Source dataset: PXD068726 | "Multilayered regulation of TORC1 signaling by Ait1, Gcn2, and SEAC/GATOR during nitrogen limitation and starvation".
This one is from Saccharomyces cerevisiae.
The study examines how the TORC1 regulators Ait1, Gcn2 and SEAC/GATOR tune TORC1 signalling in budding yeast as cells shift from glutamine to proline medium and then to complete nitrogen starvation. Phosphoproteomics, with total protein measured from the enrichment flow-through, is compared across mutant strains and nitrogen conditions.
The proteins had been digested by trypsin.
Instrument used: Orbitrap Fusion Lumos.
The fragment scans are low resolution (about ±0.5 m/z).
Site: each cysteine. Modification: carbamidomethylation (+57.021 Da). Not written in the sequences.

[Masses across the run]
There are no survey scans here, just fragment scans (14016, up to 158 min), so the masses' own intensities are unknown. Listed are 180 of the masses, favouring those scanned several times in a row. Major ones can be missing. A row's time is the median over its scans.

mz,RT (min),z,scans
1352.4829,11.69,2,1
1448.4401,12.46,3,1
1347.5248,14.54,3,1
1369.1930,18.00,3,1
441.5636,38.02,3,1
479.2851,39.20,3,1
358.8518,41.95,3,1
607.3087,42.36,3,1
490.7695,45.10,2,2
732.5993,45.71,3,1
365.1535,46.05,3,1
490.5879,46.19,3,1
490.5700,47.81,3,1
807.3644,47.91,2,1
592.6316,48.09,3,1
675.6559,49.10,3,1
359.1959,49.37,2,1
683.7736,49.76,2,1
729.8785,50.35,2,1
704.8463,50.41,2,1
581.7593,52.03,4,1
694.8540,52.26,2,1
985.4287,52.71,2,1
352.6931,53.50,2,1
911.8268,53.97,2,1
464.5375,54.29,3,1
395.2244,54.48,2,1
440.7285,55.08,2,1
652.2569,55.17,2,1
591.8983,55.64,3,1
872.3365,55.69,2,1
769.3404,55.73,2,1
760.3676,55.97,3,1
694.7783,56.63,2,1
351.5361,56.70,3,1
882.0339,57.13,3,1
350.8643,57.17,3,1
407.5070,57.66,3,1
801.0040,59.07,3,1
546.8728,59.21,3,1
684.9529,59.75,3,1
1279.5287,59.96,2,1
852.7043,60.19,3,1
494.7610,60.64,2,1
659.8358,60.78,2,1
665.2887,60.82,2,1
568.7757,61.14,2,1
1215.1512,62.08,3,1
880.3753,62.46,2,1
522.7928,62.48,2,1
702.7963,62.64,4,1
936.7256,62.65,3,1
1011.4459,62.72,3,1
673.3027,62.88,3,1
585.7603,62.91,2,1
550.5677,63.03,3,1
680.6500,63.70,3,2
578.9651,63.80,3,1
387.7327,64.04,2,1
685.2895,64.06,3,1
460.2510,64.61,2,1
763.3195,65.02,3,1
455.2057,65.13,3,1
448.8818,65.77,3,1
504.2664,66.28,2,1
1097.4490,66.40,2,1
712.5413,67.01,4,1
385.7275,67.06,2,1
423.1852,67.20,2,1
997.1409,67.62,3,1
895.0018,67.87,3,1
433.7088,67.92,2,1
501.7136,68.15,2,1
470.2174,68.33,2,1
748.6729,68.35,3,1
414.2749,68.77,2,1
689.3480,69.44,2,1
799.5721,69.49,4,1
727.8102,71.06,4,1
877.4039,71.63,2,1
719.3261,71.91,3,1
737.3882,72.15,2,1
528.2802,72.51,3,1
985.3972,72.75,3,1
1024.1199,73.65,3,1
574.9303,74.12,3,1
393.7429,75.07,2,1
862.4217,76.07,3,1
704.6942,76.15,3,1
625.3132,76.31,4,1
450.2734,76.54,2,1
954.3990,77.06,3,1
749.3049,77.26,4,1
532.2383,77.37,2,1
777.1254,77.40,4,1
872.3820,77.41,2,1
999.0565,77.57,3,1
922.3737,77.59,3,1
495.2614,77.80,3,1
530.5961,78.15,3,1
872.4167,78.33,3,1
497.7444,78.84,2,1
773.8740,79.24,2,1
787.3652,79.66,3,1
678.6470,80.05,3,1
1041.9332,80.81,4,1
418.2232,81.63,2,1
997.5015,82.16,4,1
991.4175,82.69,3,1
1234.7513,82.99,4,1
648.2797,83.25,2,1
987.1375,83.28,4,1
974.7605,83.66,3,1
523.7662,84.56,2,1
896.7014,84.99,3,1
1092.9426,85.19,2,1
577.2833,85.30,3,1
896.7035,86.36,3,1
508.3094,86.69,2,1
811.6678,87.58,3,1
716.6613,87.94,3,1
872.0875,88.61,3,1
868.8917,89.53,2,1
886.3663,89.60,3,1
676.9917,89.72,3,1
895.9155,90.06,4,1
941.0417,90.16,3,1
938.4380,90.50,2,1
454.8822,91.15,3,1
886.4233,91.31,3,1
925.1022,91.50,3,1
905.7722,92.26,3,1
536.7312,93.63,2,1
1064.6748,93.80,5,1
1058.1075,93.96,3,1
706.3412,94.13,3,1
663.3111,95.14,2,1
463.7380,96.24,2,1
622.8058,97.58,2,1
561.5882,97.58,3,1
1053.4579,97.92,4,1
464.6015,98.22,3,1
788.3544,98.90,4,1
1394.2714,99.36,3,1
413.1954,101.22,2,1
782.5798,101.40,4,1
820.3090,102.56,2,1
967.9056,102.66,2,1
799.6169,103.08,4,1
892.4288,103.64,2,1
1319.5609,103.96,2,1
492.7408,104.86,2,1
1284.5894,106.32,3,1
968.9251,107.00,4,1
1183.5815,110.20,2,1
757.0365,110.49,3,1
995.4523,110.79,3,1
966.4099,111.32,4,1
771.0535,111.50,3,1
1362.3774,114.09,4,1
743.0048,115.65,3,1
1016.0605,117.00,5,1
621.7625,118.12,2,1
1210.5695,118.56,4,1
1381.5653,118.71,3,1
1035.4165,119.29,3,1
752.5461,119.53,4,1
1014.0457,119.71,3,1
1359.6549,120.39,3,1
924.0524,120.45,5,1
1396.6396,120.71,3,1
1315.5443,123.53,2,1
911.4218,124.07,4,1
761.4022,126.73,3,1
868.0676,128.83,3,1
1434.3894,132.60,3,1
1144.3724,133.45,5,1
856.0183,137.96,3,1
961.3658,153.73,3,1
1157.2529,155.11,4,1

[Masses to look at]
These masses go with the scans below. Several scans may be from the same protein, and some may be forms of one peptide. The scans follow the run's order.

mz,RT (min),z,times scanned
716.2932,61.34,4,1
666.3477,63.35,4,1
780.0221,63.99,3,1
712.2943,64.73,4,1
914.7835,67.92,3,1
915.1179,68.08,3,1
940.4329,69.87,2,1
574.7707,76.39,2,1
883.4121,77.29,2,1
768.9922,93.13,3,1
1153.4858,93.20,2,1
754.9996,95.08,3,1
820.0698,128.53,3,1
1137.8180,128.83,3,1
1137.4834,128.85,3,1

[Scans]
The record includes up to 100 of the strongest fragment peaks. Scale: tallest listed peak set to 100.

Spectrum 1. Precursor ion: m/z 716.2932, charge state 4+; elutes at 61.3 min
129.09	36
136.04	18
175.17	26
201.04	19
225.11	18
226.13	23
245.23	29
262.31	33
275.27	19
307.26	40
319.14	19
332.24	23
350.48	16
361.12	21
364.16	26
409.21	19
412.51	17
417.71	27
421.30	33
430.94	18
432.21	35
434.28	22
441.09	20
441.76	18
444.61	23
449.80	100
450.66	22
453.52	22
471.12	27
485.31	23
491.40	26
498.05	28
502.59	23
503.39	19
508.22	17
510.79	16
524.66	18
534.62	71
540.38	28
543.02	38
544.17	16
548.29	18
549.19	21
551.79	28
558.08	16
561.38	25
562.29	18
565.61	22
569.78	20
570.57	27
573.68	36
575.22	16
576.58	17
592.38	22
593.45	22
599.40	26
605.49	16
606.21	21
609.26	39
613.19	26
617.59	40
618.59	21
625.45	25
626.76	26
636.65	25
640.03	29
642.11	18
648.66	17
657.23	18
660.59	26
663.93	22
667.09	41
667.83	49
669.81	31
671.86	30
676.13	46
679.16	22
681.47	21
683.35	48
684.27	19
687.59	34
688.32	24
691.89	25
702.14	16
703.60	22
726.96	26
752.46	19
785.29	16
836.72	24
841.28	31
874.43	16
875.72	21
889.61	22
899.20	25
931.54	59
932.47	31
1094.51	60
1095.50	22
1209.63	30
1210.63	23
Assignments: 175.17 = y1 | 262.31 = y2 | 432.21 = y4 | 561.38 = y5 | 676.13 = y6 | 498.05 = b4 | 613.19 = b5 | 307.26 = b5++ | 364.16 = b6++ | 841.28 = b7 | 421.30 = b7++ | 449.80 = b8++ | 485.31 = b9++ | 543.02 = b10++ | 874.43 = y8-H3PO4 | 129.09 = a1 | 361.12 = y3 or b3 | 691.89 = prec-H3PO4++++ | 136.04 = immonium Y
Sequence: RGM(ox)HDNNGADLDDKDYGS(ph)EDEAVSR
Certainty: more likely than not, 80%
Alternative assignments: RGM(ox)HDNNGADLDDKDY(ph)GSEDEAVSR (less likely, 20%)
Positional isomers that this scan does not fully resolve.
Source protein: Something about silencing protein 10 (SAS10, Q12136)

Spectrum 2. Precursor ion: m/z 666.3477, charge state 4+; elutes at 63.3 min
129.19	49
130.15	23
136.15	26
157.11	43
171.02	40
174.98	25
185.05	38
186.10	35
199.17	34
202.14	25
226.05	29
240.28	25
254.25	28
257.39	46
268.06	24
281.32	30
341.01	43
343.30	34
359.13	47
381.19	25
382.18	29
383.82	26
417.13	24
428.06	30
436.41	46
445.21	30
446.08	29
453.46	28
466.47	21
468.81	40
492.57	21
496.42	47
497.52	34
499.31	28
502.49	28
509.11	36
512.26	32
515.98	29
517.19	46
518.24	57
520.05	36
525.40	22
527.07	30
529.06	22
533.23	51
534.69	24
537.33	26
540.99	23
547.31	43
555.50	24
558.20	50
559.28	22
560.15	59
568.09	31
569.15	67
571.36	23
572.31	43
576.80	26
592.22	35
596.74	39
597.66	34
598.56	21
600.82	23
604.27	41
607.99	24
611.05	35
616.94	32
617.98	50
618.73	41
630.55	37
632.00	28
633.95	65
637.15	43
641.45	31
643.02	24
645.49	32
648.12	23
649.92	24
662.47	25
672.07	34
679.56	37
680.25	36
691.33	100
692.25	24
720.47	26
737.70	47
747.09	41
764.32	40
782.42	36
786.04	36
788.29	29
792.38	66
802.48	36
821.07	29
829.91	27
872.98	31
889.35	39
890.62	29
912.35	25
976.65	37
Assignments: 174.98 = y1 | 359.13 = y3 | 517.19 = y5 | 604.27 = y6 | 691.33 = y7 | 792.38 = y8 | 889.35 = y9 | 445.21 = y9++ | 129.19 = b2++ | 157.11 = y1-H2O | 537.33 = b5-NH3 or y11++ | 692.25 = y7 isotope
Sequence: KKPSITKLPASSS(ph)PSPSPTSSASPSR
Certainty: less likely, 25%
Alternative assignments: KKPSITKLPASSSPS(ph)PSPTSSASPSR (less likely, 25%); KKPSITKLPASSSPSPS(ph)PTSSASPSR (less likely, 20%); KKPSITKLPASS(ph)SPSPSPTSSASPSR (less likely, 10%); something else (less likely, 20%)
Positional isomers that this scan does not fully resolve.
Source protein: GLC7-interacting protein 4 (GIP4, P39732), if the peptide is right

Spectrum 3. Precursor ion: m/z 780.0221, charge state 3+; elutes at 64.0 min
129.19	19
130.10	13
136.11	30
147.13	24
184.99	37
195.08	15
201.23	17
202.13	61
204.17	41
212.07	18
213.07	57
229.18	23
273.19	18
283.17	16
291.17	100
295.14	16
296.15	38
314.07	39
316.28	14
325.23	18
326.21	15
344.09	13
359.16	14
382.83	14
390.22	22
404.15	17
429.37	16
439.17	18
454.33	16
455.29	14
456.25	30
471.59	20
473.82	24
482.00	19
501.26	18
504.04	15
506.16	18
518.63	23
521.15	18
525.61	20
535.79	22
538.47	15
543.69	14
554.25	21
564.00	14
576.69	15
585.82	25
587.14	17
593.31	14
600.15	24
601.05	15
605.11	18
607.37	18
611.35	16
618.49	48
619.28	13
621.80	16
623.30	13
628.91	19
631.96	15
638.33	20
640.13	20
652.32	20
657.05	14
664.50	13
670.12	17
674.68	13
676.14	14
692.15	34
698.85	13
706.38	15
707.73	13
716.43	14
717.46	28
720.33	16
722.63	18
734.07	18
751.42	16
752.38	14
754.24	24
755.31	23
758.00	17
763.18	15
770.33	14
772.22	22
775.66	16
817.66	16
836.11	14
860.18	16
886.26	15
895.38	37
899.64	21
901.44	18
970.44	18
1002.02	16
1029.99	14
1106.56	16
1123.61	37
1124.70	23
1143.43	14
Assignments: 147.13 = y1 | 204.17 = y2 | 291.17 = y3 | 390.22 = y4 | 618.49 = y6 | 895.38 = y8 | 1123.61 = y10 | 775.66 = y14++ | 202.13 = b2 | 273.19 = b3 | 722.63 = b14++ | 1106.56 = y10-NH3 | 456.25 = b5-H2O | 136.11 = immonium Y | 1124.70 = y10 isotope
Sequence: SNASNNSNPDTINNNYNNVSGK
Certainty: almost certain, 99%
Source protein: Activator of stress genes 1 (ASG1, P40467)

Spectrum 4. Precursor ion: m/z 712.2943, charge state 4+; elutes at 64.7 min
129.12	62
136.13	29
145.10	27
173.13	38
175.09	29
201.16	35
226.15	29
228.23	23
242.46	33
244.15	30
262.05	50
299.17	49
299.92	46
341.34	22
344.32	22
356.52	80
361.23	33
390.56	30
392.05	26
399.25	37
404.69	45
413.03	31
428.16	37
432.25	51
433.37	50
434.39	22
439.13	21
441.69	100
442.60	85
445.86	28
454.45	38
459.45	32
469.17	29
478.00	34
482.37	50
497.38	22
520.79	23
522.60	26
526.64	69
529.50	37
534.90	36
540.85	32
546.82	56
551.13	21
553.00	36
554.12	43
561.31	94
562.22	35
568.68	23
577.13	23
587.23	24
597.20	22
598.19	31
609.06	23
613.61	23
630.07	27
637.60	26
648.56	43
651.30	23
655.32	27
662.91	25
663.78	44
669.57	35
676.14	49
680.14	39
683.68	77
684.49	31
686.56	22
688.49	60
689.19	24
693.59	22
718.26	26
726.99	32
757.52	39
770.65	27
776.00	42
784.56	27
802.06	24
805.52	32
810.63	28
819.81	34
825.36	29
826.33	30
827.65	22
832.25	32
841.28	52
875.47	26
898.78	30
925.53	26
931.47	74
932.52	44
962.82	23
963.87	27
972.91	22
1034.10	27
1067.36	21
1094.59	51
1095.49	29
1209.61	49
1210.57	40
Assignments: 175.09 = y1 | 262.05 = y2 | 361.23 = y3 | 432.25 = y4 | 561.31 = y5 | 676.14 = y6 | 805.52 = y7 | 776.00 = y13++ | 173.13 = b3++ | 482.37 = b4 | 597.20 = b5 | 299.17 = b5++ | 825.36 = b7 | 441.69 = b8++ | 534.90 = b10++ | 770.65 = b14++ | 931.47 = y9-H3PO4 | 784.56 = y14-H3PO4++ | 129.12 = a1 | 1094.59 = b20-H3PO4++ or y10-H3PO4 | 136.13 = immonium Y | 562.22 = y5 isotope | 932.52 = y9-H3PO4 isotope
Sequence: RGMHDNNGADLDDKDYGS(ph)EDEAVSR
Certainty: highly likely, 95%
Alternative assignments: RGMHDNNGADLDDKDY(ph)GSEDEAVSR (less likely, 5%)
Positional isomers that this scan does not fully resolve.
Source protein: Something about silencing protein 10 (SAS10, Q12136)

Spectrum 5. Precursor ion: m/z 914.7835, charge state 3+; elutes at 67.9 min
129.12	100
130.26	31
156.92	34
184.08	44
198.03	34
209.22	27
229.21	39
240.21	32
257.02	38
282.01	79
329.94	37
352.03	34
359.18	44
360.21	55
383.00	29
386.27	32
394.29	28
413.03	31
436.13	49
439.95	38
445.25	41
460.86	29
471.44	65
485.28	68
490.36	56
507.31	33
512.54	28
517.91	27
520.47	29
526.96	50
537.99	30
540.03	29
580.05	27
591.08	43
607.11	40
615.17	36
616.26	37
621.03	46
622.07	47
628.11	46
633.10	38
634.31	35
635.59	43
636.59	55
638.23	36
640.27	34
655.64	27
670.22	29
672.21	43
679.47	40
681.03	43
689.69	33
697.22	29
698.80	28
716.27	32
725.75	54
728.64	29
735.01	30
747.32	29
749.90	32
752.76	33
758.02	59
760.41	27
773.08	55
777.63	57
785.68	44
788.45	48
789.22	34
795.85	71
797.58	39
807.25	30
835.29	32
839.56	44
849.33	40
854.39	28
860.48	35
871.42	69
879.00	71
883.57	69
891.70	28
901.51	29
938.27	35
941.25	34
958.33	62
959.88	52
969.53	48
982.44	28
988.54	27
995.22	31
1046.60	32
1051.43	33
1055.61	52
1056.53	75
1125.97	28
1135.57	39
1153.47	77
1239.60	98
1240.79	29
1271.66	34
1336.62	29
Assignments: 359.18 = y3 | 969.53 = y9 | 1056.53 = y10 | 1153.47 = y11 | 752.76 = y14++ | 655.64 = b6 | 854.39 = y8-H2O | 1055.61 = y11-H3PO4 | 747.32 = y15-H3PO4++ | 229.21 = a2
Sequence: KKPSITKLPASSS(ph)PSPSPTSSAS(ph)PSR
Certainty: less likely, 30%
Alternative assignments: KKPSITKLPASSSPS(ph)PSPTSSAS(ph)PSR (less likely, 15%); KKPS(ph)ITKLPASSSPSPSPTSSAS(ph)PSR (less likely, 15%); something else (about even, 40%)
Positional isomers that this scan does not fully resolve.
Source protein: GLC7-interacting protein 4 (GIP4, P39732), if the peptide is right

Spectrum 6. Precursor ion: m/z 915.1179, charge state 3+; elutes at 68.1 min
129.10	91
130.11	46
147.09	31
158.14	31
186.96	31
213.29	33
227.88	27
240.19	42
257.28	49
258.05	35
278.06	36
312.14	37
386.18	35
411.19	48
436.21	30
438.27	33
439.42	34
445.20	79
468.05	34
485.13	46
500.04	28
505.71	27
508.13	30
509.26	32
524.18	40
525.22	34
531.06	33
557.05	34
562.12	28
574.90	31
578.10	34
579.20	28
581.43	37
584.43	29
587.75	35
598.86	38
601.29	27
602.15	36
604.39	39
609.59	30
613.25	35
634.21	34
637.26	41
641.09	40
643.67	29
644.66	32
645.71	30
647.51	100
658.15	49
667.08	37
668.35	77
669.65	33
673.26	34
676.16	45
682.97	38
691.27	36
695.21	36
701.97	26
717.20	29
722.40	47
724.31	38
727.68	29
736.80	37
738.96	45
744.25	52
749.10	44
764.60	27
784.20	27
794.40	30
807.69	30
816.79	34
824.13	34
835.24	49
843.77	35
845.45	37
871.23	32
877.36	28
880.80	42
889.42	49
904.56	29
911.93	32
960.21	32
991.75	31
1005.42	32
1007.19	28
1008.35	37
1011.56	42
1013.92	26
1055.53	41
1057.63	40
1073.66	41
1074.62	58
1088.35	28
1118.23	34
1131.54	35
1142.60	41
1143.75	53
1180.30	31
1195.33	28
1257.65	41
Assignments: 604.39 = y6 | 691.27 = y7 | 889.42 = y9 | 1257.65 = y13 | 1195.33 = y23++ | 257.28 = b2 | 129.10 = b2++ | 1143.75 = b23-H3PO4++ | 1073.66 = b9 or y11
Sequence: KKPS(ph)ITKLPASSS(ph)PSPSPTSSASPSR via the M+1 peak
Certainty: less likely, 30%
Alternative assignments: KKPS(ph)ITKLPASSSPS(ph)PSPTSSASPSR via the M+1 peak (less likely, 10%); KKPSIT(ph)KLPASSS(ph)PSPSPTSSASPSR via the M+1 peak (less likely, 5%); KKPS(ph)IT(ph)KLPASSSPSPSPTSSASPSR via the M+1 peak (less likely, 5%); something else (about even, 50%)
Positional isomers that this scan does not fully resolve.
Source protein: GLC7-interacting protein 4 (GIP4, P39732), if the peptide is right

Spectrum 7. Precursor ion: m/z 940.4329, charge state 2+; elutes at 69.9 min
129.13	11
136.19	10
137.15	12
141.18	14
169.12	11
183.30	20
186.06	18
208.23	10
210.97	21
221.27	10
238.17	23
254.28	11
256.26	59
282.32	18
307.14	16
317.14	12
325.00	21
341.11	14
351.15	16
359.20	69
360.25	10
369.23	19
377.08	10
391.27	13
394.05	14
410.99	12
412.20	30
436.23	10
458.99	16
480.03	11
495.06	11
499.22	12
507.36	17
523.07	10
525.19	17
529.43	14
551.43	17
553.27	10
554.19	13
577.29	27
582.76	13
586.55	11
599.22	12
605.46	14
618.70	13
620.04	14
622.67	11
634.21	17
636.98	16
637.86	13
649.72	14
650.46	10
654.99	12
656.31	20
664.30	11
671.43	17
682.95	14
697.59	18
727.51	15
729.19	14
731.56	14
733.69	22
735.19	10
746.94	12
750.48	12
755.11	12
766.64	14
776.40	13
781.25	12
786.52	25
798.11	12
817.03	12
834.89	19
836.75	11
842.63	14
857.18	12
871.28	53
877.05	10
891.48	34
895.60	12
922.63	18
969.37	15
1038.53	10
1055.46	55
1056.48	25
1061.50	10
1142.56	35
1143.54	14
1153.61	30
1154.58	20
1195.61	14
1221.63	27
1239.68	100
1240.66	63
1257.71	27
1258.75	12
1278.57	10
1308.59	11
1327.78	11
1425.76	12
Assignments: 359.20 = y3 | 969.37 = y9 | 1153.61 = y11 | 577.29 = y11++ | 282.32 = b3 | 369.23 = b4 | 727.51 = b8 | 499.22 = y5-H3PO4 | 871.28 = y9-H3PO4 | 1055.46 = y11-H3PO4 | 1142.56 = y12-H3PO4 | 1239.68 = y13-H3PO4 | 351.15 = b4-H2O | 525.19 = b6-H2O | 183.30 = a2 | 254.28 = a3 | 891.48 = prec-H3PO4++ | 360.25 = y3 isotope | 1143.54 = y12-H3PO4 isotope | 1154.58 = y11 isotope
Sequence: LPASSSPSPSPTSSAS(ph)PSR
Certainty: highly likely, 90%
Alternative assignments: LPASSSPSPSPTSS(ph)ASPSR (less likely, 5%)
Positional isomers that this scan does not fully resolve.
Source protein: GLC7-interacting protein 4 (GIP4, P39732)

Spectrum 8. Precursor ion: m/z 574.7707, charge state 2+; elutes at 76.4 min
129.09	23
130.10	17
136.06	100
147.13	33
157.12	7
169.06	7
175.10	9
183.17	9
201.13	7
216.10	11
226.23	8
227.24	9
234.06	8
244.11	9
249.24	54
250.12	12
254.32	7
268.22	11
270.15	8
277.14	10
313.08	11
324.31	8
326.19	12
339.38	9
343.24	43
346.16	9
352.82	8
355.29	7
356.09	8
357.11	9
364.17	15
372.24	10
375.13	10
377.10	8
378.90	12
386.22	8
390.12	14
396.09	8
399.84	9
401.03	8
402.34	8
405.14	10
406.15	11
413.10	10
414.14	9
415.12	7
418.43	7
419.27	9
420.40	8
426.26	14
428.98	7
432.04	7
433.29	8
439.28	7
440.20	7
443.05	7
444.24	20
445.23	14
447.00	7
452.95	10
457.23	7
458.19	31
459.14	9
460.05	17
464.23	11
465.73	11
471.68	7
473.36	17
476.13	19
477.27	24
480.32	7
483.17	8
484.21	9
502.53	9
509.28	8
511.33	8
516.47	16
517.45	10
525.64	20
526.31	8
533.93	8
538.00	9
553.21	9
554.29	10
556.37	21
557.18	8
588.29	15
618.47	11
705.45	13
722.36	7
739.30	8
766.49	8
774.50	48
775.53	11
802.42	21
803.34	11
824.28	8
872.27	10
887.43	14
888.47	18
Assignments: 147.13 = y1 | 343.24 = y3 | 618.47 = y6 | 705.45 = y7 | 277.14 = b2 | 129.09 = y1-H2O | 774.50 = y8-H3PO4 | 887.43 = y9-H3PO4 | 346.16 = b3-H3PO4 | 433.29 = b4-H3PO4 | 249.24 = a2 | 426.26 = y4-H2O or b3-H2O | 444.24 = b3 or y4 | 775.53 = y8-H3PO4 isotope
Sequence: YLS(ph)SSSTPVK
Certainty: more likely than not, 70%
Alternative assignments: YLSS(ph)SSTPVK (less likely, 20%); something else (less likely, 10%)
Positional isomers that this scan does not fully resolve.
Source protein: Bud emergence protein 1 (BEM1, P29366)

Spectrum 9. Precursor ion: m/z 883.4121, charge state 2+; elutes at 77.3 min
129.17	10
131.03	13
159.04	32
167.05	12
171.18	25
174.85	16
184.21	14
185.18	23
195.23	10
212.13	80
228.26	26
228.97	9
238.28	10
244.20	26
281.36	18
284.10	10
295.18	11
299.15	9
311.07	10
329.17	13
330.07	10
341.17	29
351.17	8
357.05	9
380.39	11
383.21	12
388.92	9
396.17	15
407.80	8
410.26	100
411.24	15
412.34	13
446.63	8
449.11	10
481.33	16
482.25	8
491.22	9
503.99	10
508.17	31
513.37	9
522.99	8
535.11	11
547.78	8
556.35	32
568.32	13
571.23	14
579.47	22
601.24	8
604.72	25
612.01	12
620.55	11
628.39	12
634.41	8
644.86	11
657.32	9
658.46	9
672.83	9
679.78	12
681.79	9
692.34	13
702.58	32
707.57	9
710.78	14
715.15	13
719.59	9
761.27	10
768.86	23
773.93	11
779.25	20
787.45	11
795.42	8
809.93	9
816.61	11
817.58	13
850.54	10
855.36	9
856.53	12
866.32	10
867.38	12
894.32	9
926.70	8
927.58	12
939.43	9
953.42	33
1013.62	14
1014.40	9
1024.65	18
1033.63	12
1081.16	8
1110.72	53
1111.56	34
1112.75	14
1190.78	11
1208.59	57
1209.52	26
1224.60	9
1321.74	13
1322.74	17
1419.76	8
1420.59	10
Assignments: 244.20 = y2 | 508.17 = y4 | 579.47 = y5 | 692.34 = y6 | 779.25 = y7 | 866.32 = y8 | 953.42 = y9 | 1024.65 = y10 | 1111.56 = y11 | 556.35 = y11++ | 1208.59 = y12 | 1322.74 = y13 | 1419.76 = y14 | 159.04 = b2 | 129.17 = y1-H2O | 410.26 = y4-H3PO4 | 491.22 = y4-NH3 | 481.33 = y5-H3PO4 | 855.36 = y9-H3PO4 | 1013.62 = y11-H3PO4 | 1110.72 = y12-H3PO4 | 1224.60 = y13-H3PO4 | 1321.74 = y14-H3PO4 | 228.26 = b3-H2O | 329.17 = b4-H2O | 131.03 = a2 | 1112.75 = y11 isotope | 1209.52 = y12 isotope
Sequence: SASTPNPSASSSLAPS(ph)PK
Certainty: almost certain, 99%
Source protein: GLC7-interacting protein 4 (GIP4, P39732)

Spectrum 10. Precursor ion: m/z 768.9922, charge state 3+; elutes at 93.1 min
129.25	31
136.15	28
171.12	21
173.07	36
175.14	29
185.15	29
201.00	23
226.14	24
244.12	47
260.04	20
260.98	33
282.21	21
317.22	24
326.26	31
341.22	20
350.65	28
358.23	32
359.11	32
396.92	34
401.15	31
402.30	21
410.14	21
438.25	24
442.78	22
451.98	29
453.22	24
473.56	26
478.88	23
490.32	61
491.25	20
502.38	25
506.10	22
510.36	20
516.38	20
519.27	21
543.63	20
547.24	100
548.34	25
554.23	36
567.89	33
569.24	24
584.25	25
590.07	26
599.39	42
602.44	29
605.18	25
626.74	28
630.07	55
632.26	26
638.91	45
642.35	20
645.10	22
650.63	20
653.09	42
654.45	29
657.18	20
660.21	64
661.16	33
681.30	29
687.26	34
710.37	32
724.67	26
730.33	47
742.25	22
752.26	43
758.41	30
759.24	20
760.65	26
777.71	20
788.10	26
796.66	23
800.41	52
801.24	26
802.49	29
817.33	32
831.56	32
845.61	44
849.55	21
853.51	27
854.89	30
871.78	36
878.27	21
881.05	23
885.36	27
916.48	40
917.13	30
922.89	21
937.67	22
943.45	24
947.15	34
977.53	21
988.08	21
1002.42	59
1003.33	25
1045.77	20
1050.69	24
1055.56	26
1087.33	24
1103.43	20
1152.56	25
Assignments: 260.98 = y2 | 490.32 = y4 | 800.41 = y6 | 1002.42 = y8 | 1103.43 = y9 | 645.10 = b5 | 758.41 = b6 | 943.45 = b8 | 226.14 = b2-H3PO4 | 547.24 = b5-H3PO4 | 451.98 = b9-H3PO4++ | 917.13 = b17-H3PO4++ | 129.25 = a1 or y1-H2O | 653.09 = y5 or y11++ | 136.15 = immonium Y | 491.25 = y4 isotope | 548.34 = b5-H3PO4 isotope | 801.24 = y6 isotope | 1003.33 = y8 isotope
Sequence: RS(ph)SSFLGQGDSTSDFYDNNK
Certainty: about even, 55%
Alternative assignments: RSS(ph)SFLGQGDSTSDFYDNNK (less likely, 20%); RSSS(ph)FLGQGDSTSDFYDNNK (less likely, 20%)
Positional isomers that this scan does not fully resolve.
Source protein: AP-2 complex subunit mu (APM4, Q99186)

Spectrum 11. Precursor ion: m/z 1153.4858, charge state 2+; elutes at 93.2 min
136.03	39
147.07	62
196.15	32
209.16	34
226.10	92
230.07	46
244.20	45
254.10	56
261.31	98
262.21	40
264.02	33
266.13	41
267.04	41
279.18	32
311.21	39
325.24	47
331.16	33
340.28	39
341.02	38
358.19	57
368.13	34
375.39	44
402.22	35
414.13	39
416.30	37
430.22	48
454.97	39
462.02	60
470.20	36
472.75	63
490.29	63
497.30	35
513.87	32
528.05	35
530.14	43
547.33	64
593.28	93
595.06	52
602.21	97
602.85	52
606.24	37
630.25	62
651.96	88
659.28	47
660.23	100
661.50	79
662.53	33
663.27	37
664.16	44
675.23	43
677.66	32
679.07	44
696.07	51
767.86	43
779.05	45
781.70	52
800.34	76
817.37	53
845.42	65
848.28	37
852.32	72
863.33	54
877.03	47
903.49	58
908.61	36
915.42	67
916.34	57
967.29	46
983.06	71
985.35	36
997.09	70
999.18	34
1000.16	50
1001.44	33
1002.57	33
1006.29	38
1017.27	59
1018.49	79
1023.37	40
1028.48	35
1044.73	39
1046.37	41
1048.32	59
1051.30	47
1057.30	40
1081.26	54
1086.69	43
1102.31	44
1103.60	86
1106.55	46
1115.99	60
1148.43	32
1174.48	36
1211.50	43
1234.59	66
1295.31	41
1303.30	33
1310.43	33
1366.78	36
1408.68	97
Assignments: 147.07 = y1 | 261.31 = y2 | 375.39 = y3 | 490.29 = y4 | 800.34 = y6 | 915.42 = y7 | 1002.57 = y8 | 1103.60 = y9 | 244.20 = b2 | 331.16 = b3 | 547.33 = b5-H3PO4 | 845.42 = b8-H3PO4 | 136.03 = immonium Y
Sequence: RSSS(ph)FLGQGDSTSDFYDNNK via the M+1 peak
Certainty: less likely, 20%
Alternative assignments: RSSSFLGQGDS(ph)TSDFYDNNK via the M+1 peak (less likely, 15%); RS(ph)SSFLGQGDSTSDFYDNNK via the M+1 peak (less likely, 10%); something else (about even, 55%)
Positional isomers that this scan does not fully resolve.
Source protein: AP-2 complex subunit mu (APM4, Q99186), if the peptide is right

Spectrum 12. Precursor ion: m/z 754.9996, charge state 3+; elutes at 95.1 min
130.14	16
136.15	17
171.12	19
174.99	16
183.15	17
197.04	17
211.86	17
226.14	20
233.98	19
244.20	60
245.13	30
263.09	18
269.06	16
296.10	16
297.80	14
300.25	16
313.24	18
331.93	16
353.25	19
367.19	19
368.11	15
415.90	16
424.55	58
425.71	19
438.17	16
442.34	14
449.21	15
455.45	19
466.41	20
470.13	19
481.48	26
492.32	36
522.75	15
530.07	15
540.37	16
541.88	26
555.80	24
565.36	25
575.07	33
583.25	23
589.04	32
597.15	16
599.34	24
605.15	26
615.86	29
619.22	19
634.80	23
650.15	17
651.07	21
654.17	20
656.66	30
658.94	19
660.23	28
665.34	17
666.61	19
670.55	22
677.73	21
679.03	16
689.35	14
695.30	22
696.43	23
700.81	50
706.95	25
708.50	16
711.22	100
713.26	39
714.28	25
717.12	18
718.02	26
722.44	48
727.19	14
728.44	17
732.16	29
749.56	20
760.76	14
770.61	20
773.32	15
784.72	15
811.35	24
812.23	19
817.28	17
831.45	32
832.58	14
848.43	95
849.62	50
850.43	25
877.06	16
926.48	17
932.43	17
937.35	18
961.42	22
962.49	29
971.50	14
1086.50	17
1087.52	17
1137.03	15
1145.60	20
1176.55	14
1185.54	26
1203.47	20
Assignments: 174.99 = y1 | 466.41 = y3 | 597.15 = y4 | 711.22 = y5 | 848.43 = y6 | 961.42 = y7 | 1176.55 = y9 | 589.04 = y9++ | 926.48 = y15++ | 244.20 = b2 | 565.36 = b5 | 696.43 = b6 | 811.35 = b7 | 1086.50 = b9 | 313.24 = b3-H3PO4 | 713.26 = b7-H3PO4 | 658.94 = b12-H3PO4++ | 722.44 = prec-H3PO4+++ | 136.15 = immonium Y
Sequence: RSS(ph)GPMDFQNTIHNMQYR via the M+1 peak
Certainty: more likely than not, 65%
Alternative assignments: RS(ph)SGPMDFQNTIHNMQYR via the M+1 peak (less likely, 30%)
Positional isomers that this scan does not fully resolve.
Source protein: Inhibitor of glycogen debranching 1 (IGD1, P43598)

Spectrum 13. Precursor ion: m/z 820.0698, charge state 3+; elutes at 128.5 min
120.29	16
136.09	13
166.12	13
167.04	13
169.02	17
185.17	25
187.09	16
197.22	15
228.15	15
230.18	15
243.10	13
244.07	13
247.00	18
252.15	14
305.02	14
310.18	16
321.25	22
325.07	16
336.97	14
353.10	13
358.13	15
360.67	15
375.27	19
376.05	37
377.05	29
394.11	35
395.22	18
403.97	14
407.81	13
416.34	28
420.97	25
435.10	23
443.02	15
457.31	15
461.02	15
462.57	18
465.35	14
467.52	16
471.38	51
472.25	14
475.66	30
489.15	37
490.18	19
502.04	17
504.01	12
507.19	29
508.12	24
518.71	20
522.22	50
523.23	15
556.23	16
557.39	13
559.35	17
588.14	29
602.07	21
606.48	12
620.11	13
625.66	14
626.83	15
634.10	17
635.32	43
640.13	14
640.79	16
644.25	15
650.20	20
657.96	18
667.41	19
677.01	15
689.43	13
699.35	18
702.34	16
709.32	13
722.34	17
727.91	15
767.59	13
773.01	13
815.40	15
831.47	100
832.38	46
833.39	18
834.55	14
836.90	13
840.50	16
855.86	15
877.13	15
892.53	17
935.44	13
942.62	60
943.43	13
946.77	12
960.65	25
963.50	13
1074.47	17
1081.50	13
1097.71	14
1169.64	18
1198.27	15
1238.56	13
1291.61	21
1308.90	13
Assignments: 435.10 = y4 | 522.22 = y5 | 635.32 = y6 | 831.47 = y8 | 416.34 = y8++ | 1169.64 = y11 | 394.11 = b3 | 507.19 = b4 | 376.05 = b3-H2O | 489.15 = b4-H2O | 815.40 = b7-H2O | 963.50 = b18-H3PO4++ | 136.09 = immonium Y | 523.23 = y5 isotope | 832.38 = y8 isotope
Sequence: EYTLIVNDSSS(ph)PIQPVLSSNSK
Certainty: more likely than not, 75%
Alternative assignments: EYTLIVNDS(ph)SSPIQPVLSSNSK (less likely, 5%); EYTLIVNDSS(ph)SPIQPVLSSNSK (less likely, 5%)
Positional isomers that this scan does not fully resolve.
Source protein: Activator of stress genes 1 (ASG1, P40467)

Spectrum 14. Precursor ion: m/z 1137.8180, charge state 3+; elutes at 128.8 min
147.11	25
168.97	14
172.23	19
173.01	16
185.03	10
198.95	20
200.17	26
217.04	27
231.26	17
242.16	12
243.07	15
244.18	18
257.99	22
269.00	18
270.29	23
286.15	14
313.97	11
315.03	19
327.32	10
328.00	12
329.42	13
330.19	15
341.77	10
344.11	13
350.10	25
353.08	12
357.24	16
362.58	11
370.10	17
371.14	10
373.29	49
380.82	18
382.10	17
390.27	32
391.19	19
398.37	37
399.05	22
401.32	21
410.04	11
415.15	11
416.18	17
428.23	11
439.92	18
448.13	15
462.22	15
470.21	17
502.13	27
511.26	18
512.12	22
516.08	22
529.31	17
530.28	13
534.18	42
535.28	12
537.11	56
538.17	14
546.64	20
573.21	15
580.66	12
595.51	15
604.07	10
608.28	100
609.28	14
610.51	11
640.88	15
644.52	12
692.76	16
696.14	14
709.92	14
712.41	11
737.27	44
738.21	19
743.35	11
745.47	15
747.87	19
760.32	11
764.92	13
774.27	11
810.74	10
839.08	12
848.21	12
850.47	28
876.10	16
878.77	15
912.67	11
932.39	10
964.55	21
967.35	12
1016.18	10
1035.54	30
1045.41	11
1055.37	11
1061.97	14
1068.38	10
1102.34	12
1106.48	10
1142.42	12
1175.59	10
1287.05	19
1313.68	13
Assignments: 147.11 = y1 | 390.27 = y3 | 537.11 = y4 | 608.28 = y5 | 737.27 = y6 | 850.47 = y7 | 964.55 = y8 | 1035.54 = y9 | 1068.38 = y19++ | 200.17 = b2 | 416.18 = b4 | 529.31 = b5 | 511.26 = b5-H2O | 538.17 = y4 isotope | 738.21 = y6 isotope
Sequence: QASELPSSFDVNEGDGSES(ph)EETANIEAFNEK via the M+1 peak
Certainty: less likely, 25%
Alternative assignments: QASELPSS(ph)FDVNEGDGSESEETANIEAFNEK via the M+1 peak (less likely, 25%); QASELPSSFDVNEGDGS(ph)ESEETANIEAFNEK via the M+1 peak (less likely, 20%); QASELPS(ph)SFDVNEGDGSESEETANIEAFNEK via the M+1 peak (less likely, 10%); something else (less likely, 20%)
Positional isomers that this scan does not fully resolve.
Source protein: Something about silencing protein 10 (SAS10, Q12136), if the peptide is right

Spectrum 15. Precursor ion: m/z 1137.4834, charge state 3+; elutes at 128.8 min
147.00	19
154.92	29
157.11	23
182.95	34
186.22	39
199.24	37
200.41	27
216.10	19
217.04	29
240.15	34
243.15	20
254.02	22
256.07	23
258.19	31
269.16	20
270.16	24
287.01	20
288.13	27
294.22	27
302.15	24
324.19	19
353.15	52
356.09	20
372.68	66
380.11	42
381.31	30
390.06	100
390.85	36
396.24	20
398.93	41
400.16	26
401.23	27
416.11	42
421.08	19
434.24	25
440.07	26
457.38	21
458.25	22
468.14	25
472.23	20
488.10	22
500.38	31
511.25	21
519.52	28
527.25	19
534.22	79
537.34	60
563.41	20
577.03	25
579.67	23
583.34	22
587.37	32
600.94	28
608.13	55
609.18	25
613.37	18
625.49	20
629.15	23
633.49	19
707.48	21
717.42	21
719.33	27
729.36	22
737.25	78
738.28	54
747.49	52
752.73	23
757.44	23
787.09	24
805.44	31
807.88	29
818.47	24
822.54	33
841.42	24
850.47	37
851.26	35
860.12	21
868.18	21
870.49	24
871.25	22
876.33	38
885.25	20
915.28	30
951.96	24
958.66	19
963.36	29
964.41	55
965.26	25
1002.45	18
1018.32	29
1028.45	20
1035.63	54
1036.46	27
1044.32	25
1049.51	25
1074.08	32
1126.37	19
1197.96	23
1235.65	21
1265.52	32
Assignments: 147.00 = y1 | 390.06 = y3 | 537.34 = y4 | 608.13 = y5 | 737.25 = y6 | 850.47 = y7 | 964.41 = y8 | 1035.63 = y9 | 1265.52 = y11 | 633.49 = y11++ | 1028.45 = y19++ | 287.01 = b3 | 416.11 = b4 | 719.33 = y6-H2O | 511.25 = b5-H2O | 1044.32 = b10-H3PO4 | 269.16 = y4++ or b3-H2O | 609.18 = y5 isotope | 1036.46 = y9 isotope
Sequence: QASELPS(ph)SFDVNEGDGSESEETANIEAFNEK
Certainty: about even, 55%
Alternative assignments: QASELPSS(ph)FDVNEGDGSESEETANIEAFNEK (less likely, 35%)
Positional isomers that this scan does not fully resolve.
Source protein: Something about silencing protein 10 (SAS10, Q12136)

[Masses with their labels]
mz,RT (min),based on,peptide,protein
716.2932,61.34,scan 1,RGM(ox)HDNNGADLDDKDYGS(ph)EDEAVSR (site uncertain),SAS10
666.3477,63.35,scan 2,KKPSITKLPASSS(ph)PSPSPTSSASPSR (only a guess),"GIP4, if the peptide is right"
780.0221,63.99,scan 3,SNASNNSNPDTINNNYNNVSGK,ASG1
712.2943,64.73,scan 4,RGMHDNNGADLDDKDYGS(ph)EDEAVSR (site uncertain),SAS10
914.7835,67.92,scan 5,KKPSITKLPASSS(ph)PSPSPTSSAS(ph)PSR (only a guess),"GIP4, if the peptide is right"
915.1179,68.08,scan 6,KKPS(ph)ITKLPASSS(ph)PSPSPTSSASPSR via the M+1 peak (only a guess),"GIP4, if the peptide is right"
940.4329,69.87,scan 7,LPASSSPSPSPTSSAS(ph)PSR (site uncertain),GIP4
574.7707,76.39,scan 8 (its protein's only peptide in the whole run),YLS(ph)SSSTPVK (site uncertain),BEM1 (rests on one peptide)
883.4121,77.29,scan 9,SASTPNPSASSSLAPS(ph)PK,GIP4
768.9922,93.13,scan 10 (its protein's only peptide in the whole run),RS(ph)SSFLGQGDSTSDFYDNNK (site uncertain),APM4 (rests on one peptide)
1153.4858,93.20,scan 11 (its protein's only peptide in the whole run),RSSS(ph)FLGQGDSTSDFYDNNK via the M+1 peak (only a guess),"APM4, if the peptide is right (rests on one peptide)"
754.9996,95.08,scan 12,RSS(ph)GPMDFQNTIHNMQYR via the M+1 peak (site uncertain),IGD1
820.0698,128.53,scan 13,EYTLIVNDSSS(ph)PIQPVLSSNSK (site uncertain),ASG1
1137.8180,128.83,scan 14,QASELPSSFDVNEGDGSES(ph)EETANIEAFNEK via the M+1 peak (only a guess),"SAS10, if the peptide is right"
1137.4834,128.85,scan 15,QASELPS(ph)SFDVNEGDGSESEETANIEAFNEK (site uncertain),SAS10

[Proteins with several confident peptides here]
- Scans 1, 4 and 15: 2 peptides of Something about silencing protein 10 (SAS10, Q12136). These scans cover residues 298-328 and 460-484 of its 610 residues. Scan 14 may belong here too.
- Scans 3 and 13: 2 peptides of Activator of stress genes 1 (ASG1, P40467). These scans cover residues 176-197 and 810-831 of its 964 residues.
- Scans 7 and 9: 2 peptides of GLC7-interacting protein 4 (GIP4, P39732). These scans cover residues 457-475 and 594-611 of its 760 residues. Scans 2, 5 and 6 may belong here too.